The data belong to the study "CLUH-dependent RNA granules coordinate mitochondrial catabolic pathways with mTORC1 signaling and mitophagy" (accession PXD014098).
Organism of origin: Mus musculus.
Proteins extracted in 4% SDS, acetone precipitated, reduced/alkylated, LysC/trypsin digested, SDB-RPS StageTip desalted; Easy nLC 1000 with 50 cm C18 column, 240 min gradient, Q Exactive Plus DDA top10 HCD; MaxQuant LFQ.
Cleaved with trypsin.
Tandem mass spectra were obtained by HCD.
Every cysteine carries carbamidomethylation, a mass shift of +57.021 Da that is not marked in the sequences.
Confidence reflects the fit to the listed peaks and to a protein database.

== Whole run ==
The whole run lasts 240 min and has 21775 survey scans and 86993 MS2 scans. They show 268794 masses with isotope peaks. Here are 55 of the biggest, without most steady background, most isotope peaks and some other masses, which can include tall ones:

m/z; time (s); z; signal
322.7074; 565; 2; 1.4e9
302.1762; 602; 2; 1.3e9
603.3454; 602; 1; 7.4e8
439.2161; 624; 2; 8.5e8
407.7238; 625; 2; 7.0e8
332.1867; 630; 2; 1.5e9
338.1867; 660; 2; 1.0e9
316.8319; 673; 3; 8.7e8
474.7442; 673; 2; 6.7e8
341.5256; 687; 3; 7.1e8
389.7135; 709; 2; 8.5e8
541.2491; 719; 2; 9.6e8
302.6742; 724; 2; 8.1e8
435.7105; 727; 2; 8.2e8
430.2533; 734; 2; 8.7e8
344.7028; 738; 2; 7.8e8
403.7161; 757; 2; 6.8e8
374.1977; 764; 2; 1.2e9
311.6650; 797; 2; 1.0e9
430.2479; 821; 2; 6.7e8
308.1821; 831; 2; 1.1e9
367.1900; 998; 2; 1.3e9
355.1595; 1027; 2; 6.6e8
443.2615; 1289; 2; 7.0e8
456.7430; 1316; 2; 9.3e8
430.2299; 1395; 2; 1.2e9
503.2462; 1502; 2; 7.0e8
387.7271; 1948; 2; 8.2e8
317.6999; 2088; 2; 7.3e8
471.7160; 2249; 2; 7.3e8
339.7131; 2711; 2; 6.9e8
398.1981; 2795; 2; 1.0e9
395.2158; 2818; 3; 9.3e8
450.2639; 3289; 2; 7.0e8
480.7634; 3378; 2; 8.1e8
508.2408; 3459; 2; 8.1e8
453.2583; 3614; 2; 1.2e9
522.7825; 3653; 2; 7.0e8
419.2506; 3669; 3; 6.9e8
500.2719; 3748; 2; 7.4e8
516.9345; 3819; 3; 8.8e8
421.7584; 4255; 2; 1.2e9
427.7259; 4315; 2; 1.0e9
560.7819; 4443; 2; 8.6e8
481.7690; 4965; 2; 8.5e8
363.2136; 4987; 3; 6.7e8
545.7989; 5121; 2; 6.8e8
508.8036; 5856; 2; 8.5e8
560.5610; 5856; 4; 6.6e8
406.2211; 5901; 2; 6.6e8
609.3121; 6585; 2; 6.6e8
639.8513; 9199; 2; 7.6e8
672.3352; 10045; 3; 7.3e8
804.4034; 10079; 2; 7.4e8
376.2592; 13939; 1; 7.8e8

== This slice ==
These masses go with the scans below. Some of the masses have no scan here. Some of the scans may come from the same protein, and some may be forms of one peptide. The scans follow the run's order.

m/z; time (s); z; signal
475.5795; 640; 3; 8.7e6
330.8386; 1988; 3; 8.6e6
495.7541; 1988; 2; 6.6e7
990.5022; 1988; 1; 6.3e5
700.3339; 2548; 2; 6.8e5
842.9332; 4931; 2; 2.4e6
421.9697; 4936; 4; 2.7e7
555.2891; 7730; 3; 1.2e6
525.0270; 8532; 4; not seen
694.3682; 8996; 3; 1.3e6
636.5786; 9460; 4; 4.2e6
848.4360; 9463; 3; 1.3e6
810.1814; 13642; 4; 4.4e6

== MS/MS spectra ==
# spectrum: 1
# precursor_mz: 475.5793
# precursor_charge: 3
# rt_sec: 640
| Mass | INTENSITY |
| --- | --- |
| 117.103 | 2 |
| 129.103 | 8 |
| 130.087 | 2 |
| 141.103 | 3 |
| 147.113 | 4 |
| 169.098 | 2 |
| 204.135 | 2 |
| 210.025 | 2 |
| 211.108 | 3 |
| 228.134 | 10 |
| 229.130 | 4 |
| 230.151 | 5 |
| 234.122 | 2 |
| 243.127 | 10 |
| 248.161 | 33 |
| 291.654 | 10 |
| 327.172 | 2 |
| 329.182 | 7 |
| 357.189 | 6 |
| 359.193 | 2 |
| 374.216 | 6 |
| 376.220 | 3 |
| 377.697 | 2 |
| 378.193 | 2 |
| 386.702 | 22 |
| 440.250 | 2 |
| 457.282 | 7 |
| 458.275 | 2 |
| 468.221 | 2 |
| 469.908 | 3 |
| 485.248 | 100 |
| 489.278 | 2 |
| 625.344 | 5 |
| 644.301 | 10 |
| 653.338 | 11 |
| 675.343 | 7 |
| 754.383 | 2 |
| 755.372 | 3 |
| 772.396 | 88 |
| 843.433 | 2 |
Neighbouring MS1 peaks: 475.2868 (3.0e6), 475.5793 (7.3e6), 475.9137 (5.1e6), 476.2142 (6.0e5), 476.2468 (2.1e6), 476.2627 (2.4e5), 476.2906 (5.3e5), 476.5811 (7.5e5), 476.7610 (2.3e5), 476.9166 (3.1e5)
Proposed peptide: RAEQPAPGEREGK [high, 99%]
From: La ribonucleoprotein 1B (Larp1b, F6U5V1)
Matched peaks:
| m/z | ion |
|---|---|
| 485.248 | b(4) |
| 772.396 | y(7) |
| 386.702 | y(7)++ |
| 653.338 | b(6) |
| 291.654 | b(5)++ |
| 243.127 | b(4)++ |
| 129.103 | y(1)-H2O |
| 675.343 | y(6) |
| 357.189 | b(3) |
| 625.344 | a(6) |
| 147.113 | y(1) |
| 141.103 | int. PA-CO |
| 755.372 | y(7)-NH3 |
| 469.908 | precursor-NH3+++ |
| 204.135 | y(2) |
| 130.087 | y(1)-NH3 |
| 468.221 | b(4)-NH3 |
| 234.122 | b(4)-H2O++ |
| 843.433 | y(8) |
| 754.383 | y(7)-H2O |
| 169.098 | int. PA |
| 327.172 | b(6)++ |
| 377.697 | y(7)-H2O++ |
| 489.278 | y(4) |

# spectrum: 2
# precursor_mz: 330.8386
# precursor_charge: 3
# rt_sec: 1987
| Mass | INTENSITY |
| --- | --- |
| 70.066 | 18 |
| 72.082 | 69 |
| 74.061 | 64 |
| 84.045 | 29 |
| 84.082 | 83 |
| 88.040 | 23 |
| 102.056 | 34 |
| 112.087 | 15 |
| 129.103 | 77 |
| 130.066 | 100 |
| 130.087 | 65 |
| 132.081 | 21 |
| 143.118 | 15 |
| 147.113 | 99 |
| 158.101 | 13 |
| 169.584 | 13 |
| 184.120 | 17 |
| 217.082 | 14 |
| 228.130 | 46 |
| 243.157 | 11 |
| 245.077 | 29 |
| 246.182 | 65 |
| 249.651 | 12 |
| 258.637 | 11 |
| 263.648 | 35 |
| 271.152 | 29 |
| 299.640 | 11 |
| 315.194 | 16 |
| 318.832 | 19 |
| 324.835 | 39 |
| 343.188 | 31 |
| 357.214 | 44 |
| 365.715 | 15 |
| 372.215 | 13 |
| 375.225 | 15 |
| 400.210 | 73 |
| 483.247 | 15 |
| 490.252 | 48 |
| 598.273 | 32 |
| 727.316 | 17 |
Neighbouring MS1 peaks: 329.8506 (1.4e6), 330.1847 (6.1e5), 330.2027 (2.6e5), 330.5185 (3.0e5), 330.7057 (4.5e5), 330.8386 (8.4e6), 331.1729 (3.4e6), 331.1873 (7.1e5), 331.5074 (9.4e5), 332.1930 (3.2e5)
Proposed peptide: RWGTDEVK [high, 99%]
From: Annexin A4 (Anxa4, P97429)
Matched peaks:
| m/z | ion |
|---|---|
| 147.113 | y(1) |
| 84.082 | Imm-K-NH3 |
| 129.103 | y(1)-H2O |
| 400.210 | b(3) |
| 72.082 | Imm-V |
| 246.182 | y(2) |
| 130.087 | y(1)-NH3 |
| 74.061 | y(1)++ |
| 490.252 | y(4) |
| 357.214 | y(3)-H2O |
| 324.835 | precursor-H2O+++ |
| 102.056 | Imm-E |
| 598.273 | b(5)-H2O |
| 343.188 | b(2) |
| 84.045 | Imm-E-H2O |
| 245.077 | int. DE |
| 88.040 | Imm-D |
| 727.316 | b(6)-H2O |
| 315.194 | a(2) |
| 112.087 | Imm-R-NH3 |
| 483.247 | b(4)-H2O |
| 375.225 | y(3) |
| 217.082 | int. TD |
| 372.215 | a(3) |
| 299.640 | b(5)-H2O++ |

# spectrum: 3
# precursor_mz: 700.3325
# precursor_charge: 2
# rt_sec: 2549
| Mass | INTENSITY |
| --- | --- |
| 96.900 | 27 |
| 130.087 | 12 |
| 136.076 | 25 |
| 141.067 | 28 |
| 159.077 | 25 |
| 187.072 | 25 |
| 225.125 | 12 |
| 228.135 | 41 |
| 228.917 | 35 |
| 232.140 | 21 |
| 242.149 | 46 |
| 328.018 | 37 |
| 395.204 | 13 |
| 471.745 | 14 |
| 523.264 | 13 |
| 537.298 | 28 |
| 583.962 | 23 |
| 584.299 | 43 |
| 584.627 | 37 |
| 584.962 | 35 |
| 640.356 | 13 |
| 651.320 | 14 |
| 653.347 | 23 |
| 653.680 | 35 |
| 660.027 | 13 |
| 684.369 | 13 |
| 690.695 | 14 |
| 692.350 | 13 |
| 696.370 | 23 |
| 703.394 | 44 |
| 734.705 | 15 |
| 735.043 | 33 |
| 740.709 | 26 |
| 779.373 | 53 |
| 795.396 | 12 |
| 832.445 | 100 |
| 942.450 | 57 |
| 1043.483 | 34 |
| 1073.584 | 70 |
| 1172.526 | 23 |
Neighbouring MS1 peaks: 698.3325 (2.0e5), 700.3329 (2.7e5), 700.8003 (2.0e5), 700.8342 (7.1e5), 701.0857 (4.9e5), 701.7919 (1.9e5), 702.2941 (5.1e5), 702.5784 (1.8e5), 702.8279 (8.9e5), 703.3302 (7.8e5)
Proposed peptide: INQ(deam)TYQQQYGR [high, 98%]
From: Annexin A4 (Anxa4, P97429)
Matched peaks:
| m/z | ion |
|---|---|
| 942.450 | y(7) |
| 779.373 | y(6) |
| 228.135 | b(2) |
| 1043.483 | y(8) |
| 136.076 | Imm-Y |
| 1172.526 | y(9) |
| 232.140 | y(2) |
| 651.320 | y(5) |
| 395.204 | y(3) |
| 523.264 | y(4) |

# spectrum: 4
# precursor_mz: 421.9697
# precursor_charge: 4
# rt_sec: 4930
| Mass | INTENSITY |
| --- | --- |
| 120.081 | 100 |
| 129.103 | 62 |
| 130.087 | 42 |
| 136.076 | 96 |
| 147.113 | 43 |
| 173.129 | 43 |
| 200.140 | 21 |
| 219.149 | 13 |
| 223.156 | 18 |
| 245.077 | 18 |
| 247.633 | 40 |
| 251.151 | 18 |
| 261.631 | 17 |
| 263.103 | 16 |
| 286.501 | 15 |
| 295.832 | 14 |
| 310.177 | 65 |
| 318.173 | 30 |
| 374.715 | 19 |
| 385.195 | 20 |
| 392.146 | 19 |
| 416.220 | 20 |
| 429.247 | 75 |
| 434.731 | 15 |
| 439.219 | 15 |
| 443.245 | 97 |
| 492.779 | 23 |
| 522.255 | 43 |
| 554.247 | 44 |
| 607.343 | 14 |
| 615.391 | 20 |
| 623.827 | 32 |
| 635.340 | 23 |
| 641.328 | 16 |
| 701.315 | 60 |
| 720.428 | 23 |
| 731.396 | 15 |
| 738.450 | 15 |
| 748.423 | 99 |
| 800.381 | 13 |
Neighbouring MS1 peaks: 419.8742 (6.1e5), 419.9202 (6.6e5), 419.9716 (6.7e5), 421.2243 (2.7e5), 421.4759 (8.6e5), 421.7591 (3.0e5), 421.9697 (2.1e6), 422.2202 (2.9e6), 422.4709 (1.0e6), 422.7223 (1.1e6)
Proposed peptide: NRNHLLHVFDEYK [high, 99%]
From: Annexin A4 (Anxa4, P97429)
Matched peaks:
| m/z | ion |
|---|---|
| 120.081 | Imm-F |
| 748.423 | b(6) |
| 443.245 | b(7)++ |
| 136.076 | Imm-Y |
| 310.177 | y(2) |
| 129.103 | y(1)-H2O |
| 701.315 | y(5) |
| 554.247 | y(4) |
| 147.113 | y(1) |
| 522.255 | b(4) |
| 130.087 | y(1)-NH3 |
| 623.827 | b(10)++ |
| 318.173 | b(5)++ |
| 720.428 | a(6) |
| 492.779 | b(8)++ |
| 635.340 | b(5) |
| 416.220 | b(10)+++ |
| 385.195 | b(3) |
| 374.715 | b(6)++ |
| 392.146 | int. FDE |
| 223.156 | int. HL-CO |
| 251.151 | int. HL |
| 245.077 | int. DE |
| 261.631 | b(4)++ |
| 263.103 | int. FD |
| 434.731 | b(7)-NH3++ |
| 731.396 | b(6)-NH3 |
| 439.219 | y(3) |
| 607.343 | a(5) |
| 295.832 | b(7)+++ |
| 800.381 | y(6) |

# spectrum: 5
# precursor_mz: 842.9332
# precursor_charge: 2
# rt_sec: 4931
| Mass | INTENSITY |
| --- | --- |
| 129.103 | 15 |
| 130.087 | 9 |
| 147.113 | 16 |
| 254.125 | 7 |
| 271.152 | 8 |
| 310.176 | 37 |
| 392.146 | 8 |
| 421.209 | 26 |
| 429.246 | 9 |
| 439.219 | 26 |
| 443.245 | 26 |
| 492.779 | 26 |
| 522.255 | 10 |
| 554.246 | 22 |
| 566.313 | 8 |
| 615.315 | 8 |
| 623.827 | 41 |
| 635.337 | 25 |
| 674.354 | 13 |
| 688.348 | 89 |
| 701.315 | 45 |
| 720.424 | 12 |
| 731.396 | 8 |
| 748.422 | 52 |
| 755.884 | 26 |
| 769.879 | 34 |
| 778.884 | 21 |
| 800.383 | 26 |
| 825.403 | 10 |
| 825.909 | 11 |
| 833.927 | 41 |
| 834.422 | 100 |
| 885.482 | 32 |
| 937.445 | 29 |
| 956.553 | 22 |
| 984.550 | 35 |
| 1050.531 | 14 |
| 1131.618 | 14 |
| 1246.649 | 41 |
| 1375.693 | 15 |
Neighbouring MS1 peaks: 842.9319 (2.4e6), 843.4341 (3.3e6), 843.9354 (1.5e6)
The same neutral mass as scan 4, at another charge and at about the same time. The peaks in common include that scan's b(8)++, b(10)++, y(1), y(2), y(3), y(4), y(5) and y(6).
Proposed peptide: NRNHLLHVFDEYK [high, 99%]
From: Annexin A4 (Anxa4, P97429)
Matched peaks:
| m/z | ion |
|---|---|
| 834.422 | precursor-NH3++ |
| 688.348 | b(11)++ |
| 748.422 | b(6) |
| 701.315 | y(5) |
| 1246.649 | b(10) |
| 623.827 | b(10)++ |
| 833.927 | precursor-H2O++ |
| 310.176 | y(2) |
| 984.550 | b(8) |
| 769.879 | b(12)++ |
| 885.482 | b(7) |
| 937.445 | y(7) |
| 443.245 | b(7)++ |
| 421.209 | y(3)-H2O |
| 492.779 | b(8)++ |
| 800.383 | y(6) |
| 439.219 | y(3) |
| 635.337 | b(5) |
| 554.246 | y(4) |
| 956.553 | a(8) |
| 147.113 | y(1) |
| 129.103 | y(1)-H2O |
| 1375.693 | b(11) |
| 1131.618 | b(9) |
| 1050.531 | y(8) |
| 720.424 | a(6) |
| 522.255 | b(4) |
| 130.087 | y(1)-NH3 |
| 615.315 | b(10)-NH3++ |
| 271.152 | b(2) |
| 731.396 | b(6)-NH3 |
| 392.146 | int. FDE |
| 566.313 | b(9)++ |
| 254.125 | b(2)-NH3 |

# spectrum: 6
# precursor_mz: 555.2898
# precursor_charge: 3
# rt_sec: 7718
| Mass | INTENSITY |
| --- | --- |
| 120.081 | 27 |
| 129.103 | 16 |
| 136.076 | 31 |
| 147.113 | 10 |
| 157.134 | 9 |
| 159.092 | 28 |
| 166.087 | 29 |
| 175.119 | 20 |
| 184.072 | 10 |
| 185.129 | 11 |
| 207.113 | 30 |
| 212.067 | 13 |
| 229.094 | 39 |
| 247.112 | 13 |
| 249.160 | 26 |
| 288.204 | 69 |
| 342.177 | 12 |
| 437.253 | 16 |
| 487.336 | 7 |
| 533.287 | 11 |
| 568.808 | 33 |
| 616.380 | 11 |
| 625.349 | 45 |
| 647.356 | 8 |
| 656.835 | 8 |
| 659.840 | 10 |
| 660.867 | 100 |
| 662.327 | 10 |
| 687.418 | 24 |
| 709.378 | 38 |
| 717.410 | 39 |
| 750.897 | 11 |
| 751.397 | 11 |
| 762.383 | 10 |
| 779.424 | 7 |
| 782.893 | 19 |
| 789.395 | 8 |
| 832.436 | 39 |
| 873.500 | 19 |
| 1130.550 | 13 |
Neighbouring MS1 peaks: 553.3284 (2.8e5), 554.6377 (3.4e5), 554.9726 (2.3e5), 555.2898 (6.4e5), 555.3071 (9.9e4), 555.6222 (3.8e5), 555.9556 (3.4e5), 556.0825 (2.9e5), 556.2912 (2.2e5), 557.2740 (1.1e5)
Proposed peptide: VM(ox)VSRAEIDMLDIR [high, 99%]
From: Annexin A4 (Anxa4, P97429)
Matched peaks:
| m/z | ion |
|---|---|
| 288.204 | y(2) |
| 832.436 | precursor++ |
| 709.378 | y(12)++ |
| 175.119 | y(1) |
| 782.893 | y(13)++ |
| 247.112 | b(2) |
| 751.397 | y(13)-CH4SO++ 13C |
| 750.897 | y(13)-CH4SO++ |
| 762.383 | y(6) |
| 659.840 | y(11)++ |
| 647.356 | y(5) |
| 789.395 | b(7) |

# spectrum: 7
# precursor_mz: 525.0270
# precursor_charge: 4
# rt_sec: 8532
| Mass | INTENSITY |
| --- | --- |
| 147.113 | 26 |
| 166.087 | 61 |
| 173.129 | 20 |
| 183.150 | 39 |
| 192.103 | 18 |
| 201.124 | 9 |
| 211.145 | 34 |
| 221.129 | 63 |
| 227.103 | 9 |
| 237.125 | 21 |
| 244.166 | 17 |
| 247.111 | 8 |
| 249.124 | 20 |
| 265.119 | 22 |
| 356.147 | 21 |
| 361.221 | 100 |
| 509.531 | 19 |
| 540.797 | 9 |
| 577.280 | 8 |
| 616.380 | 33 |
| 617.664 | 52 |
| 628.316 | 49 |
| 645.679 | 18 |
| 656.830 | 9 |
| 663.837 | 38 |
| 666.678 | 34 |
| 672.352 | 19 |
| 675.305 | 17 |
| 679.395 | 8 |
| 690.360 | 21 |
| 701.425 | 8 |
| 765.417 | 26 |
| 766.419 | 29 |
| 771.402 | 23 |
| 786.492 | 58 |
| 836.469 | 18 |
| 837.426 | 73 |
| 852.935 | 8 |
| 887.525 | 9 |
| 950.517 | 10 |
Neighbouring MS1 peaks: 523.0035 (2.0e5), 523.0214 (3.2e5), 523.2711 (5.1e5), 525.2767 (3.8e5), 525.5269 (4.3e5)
Proposed peptide: VM(ox)VSRAEIDMLDIRASFK [fairly high, 90%]
From: Annexin A4 (Anxa4, P97429)
Matched peaks:
| m/z | ion |
|---|---|
| 361.221 | y(6)++ |
| 617.664 | y(16)+++ |
| 666.678 | y(17)+++ |
| 147.113 | y(1) |
| 836.469 | y(7) |
| 540.797 | y(9)++ |
| 247.111 | b(2) |

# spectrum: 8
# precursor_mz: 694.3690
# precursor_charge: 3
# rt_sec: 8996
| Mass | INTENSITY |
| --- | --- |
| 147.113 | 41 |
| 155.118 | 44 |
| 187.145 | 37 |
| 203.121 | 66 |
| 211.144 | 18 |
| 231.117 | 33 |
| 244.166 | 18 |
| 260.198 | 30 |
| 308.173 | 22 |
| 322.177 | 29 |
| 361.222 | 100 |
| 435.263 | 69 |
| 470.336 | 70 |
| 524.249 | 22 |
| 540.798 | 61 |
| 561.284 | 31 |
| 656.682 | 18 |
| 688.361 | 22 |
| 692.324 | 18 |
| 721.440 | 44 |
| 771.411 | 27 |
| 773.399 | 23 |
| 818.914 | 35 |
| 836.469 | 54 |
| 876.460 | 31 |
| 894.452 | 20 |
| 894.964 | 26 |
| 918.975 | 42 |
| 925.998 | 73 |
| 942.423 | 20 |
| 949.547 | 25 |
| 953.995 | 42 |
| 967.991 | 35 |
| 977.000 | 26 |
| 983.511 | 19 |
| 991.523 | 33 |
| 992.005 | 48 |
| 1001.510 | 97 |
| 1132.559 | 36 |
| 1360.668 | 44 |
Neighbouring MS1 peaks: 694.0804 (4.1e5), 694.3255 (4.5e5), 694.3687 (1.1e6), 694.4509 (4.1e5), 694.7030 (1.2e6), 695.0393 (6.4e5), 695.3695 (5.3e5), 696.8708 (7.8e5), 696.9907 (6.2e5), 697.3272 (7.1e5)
Relative to scan 7, this peptide measures about 15.99 Da lighter. Shared peaks include that scan's y(1), y(6)++, y(7) and y(9)++. Moved by the same mass: scan 7's b(2) to 231.117.
Proposed peptide: VMVSRAEIDMLDIRASFK [high, 99%]
From: Annexin A4 (Anxa4, P97429)
Matched peaks:
| m/z | ion |
|---|---|
| 361.222 | y(6)++ |
| 1001.510 | b(9) |
| 925.998 | y(16)++ |
| 203.121 | a(2) |
| 540.798 | y(9)++ |
| 836.469 | y(7) |
| 1360.668 | b(12) |
| 721.440 | y(6) |
| 147.113 | y(1) |
| 1132.559 | b(10) |
| 967.991 | b(17)++ |
| 231.117 | b(2) |
| 991.523 | y(17)++ |
| 876.460 | y(15)++ |
| 949.547 | y(8) |
| 773.399 | b(7) |
| 688.361 | precursor-H2O+++ |
| 894.452 | b(16)++ |
| 983.511 | b(9)-H2O |

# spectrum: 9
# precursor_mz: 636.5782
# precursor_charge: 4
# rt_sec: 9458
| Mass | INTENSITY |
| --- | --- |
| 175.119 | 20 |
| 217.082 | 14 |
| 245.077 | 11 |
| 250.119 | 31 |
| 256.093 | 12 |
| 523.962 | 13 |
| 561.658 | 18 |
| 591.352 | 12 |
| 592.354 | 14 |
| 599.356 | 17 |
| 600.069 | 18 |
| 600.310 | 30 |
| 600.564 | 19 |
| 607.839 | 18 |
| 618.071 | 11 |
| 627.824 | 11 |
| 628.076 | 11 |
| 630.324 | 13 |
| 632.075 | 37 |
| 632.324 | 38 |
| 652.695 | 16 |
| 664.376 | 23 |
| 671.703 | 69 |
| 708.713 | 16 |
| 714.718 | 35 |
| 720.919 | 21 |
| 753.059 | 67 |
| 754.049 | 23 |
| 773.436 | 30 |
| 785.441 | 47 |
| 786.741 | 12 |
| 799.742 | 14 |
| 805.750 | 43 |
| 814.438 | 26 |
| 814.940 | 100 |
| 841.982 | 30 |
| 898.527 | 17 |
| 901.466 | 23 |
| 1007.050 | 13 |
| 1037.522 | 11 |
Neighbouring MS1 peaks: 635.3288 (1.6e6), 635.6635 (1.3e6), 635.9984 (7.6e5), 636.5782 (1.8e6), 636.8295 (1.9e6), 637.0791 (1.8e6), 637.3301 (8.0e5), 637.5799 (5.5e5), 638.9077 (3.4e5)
Proposed peptide: GAGTDEGCLIEILASRTPEEIRR [high, 99%]
From: Annexin A4 (Anxa4, P97429)
Matched peaks:
| m/z | ion |
|---|---|
| 671.703 | y(17)+++ |
| 753.059 | y(19)+++ |
| 785.441 | y(13)++ |
| 805.750 | y(21)+++ |
| 632.324 | precursor-NH3++++ |
| 632.075 | precursor-H2O++++ |
| 714.718 | y(18)+++ |
| 841.982 | y(14)++ |
| 664.376 | y(11)++ |
| 720.919 | y(12)++ |
| 175.119 | y(1) |
| 607.839 | y(10)++ |
| 561.658 | y(14)+++ |
| 599.356 | y(15)+++ |
| 898.527 | y(15)++ |
| 652.695 | y(16)+++ |
| 217.082 | int. TD |
| 1007.050 | y(17)++ |
| 523.962 | y(13)+++ |
| 786.741 | y(20)+++ |
| 245.077 | int. DE |

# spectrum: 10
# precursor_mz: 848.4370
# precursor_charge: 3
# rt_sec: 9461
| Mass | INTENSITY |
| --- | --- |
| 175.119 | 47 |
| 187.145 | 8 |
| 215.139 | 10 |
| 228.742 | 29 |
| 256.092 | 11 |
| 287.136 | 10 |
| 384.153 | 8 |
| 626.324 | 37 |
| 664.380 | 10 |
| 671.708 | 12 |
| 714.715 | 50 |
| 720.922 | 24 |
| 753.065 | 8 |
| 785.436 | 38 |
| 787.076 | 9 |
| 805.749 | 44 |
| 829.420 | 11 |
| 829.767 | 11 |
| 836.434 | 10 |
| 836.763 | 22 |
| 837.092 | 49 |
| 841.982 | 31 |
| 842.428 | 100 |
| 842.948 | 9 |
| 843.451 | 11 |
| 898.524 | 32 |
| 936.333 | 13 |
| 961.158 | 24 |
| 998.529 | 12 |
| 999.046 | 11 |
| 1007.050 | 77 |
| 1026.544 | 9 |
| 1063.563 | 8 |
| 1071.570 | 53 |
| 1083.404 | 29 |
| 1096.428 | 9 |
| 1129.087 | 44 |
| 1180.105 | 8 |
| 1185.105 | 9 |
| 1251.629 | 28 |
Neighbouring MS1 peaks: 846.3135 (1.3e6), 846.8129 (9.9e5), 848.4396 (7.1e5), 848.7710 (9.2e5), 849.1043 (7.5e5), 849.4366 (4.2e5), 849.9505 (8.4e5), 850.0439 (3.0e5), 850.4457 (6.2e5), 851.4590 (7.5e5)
The same neutral mass as scan 9, at another charge and at about the same time. Shared peaks include scan 9's y(1), y(11)++, y(12)++, y(13)++, y(14)++, y(15)++, y(17)++ and y(21)+++.
Proposed peptide: GAGTDEGCLIEILASRTPEEIRR [fairly high, 90%]
From: Annexin A4 (Anxa4, P97429)
Matched peaks:
| m/z | ion |
|---|---|
| 842.428 | precursor-H2O+++ |
| 1007.050 | y(17)++ |
| 1071.570 | y(18)++ |
| 175.119 | y(1) |
| 805.749 | y(21)+++ |
| 1129.087 | y(19)++ |
| 785.436 | y(13)++ |
| 898.524 | y(15)++ |
| 841.982 | y(14)++ |
| 720.922 | y(12)++ |
| 998.529 | y(17)-NH3++ |
| 664.380 | y(11)++ |
| 287.136 | b(4) |
| 1185.105 | b(22)++ |
| 384.153 | b(5)-H2O |

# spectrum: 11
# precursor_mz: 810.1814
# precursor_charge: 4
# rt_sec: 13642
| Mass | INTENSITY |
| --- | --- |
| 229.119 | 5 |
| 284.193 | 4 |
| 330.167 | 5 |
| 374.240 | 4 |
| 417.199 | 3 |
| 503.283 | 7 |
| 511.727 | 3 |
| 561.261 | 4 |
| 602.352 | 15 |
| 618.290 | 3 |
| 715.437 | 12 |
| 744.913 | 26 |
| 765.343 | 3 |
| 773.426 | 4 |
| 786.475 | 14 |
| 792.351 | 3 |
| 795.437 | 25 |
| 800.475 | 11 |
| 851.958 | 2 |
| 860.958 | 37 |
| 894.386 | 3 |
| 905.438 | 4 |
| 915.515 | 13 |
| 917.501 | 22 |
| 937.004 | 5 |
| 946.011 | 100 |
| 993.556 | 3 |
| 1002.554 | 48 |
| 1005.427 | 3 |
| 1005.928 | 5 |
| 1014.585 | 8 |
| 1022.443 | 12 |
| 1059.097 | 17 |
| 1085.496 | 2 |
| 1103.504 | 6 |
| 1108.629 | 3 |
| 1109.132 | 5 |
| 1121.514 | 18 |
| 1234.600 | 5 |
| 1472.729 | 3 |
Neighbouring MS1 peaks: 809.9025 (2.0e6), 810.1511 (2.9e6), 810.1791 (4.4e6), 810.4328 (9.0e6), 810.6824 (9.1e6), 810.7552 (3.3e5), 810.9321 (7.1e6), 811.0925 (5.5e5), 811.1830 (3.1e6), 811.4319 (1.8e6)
Proposed peptide: SELSSNFEQVILGLMTPTVLYDVQELRR [fairly high, 90%]
From: Annexin A4 (Anxa4, P97429)
Matched peaks:
| m/z | ion |
|---|---|
| 946.011 | y(16)++ |
| 1002.554 | y(17)++ |
| 860.958 | y(14)++ |
| 744.913 | y(12)++ |
| 795.437 | y(13)++ |
| 917.501 | y(15)++ |
| 1121.514 | b(10) |
| 1059.097 | y(18)++ |
| 1022.443 | b(9) |
| 800.475 | y(6) |
| 1103.504 | b(10)-H2O |
| 937.004 | y(16)-H2O++ |
| 330.167 | b(3) |
| 1234.600 | b(11) |
| 1109.132 | y(19)++ 13C |
| 765.343 | b(7) |
| 1005.427 | b(9)-NH3 |
| 993.556 | y(17)-H2O++ |
| 1108.629 | y(19)++ |
| 417.199 | b(4) |
| 894.386 | b(8) |
| 851.958 | y(14)-H2O++ |

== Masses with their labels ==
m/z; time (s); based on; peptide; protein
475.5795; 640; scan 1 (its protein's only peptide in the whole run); RAEQPAPGEREGK; Larp1b (rests on one peptide)
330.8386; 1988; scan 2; RWGTDEVK; Anxa4
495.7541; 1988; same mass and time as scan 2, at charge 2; RWGTDEVK; Anxa4
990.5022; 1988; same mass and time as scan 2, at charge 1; RWGTDEVK; Anxa4
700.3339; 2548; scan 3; INQ(deam)TYQQQYGR; Anxa4
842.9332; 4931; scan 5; NRNHLLHVFDEYK; Anxa4
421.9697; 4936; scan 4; NRNHLLHVFDEYK; Anxa4
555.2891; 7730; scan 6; VM(ox)VSRAEIDMLDIR; Anxa4
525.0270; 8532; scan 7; VM(ox)VSRAEIDMLDIRASFK; Anxa4
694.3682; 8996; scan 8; VMVSRAEIDMLDIRASFK; Anxa4
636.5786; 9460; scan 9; GAGTDEGCLIEILASRTPEEIRR; Anxa4
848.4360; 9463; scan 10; GAGTDEGCLIEILASRTPEEIRR; Anxa4
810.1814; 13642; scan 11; SELSSNFEQVILGLMTPTVLYDVQELRR; Anxa4

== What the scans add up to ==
- Scans 2, 3, 4, 5, 6, 7, 8, 9, 10 and 11: 7 peptides of Annexin A4 (Anxa4, P97429). These scans cover residues 70-97, 101-134, 185-192, 201-213 and 271-288 of its 319 residues.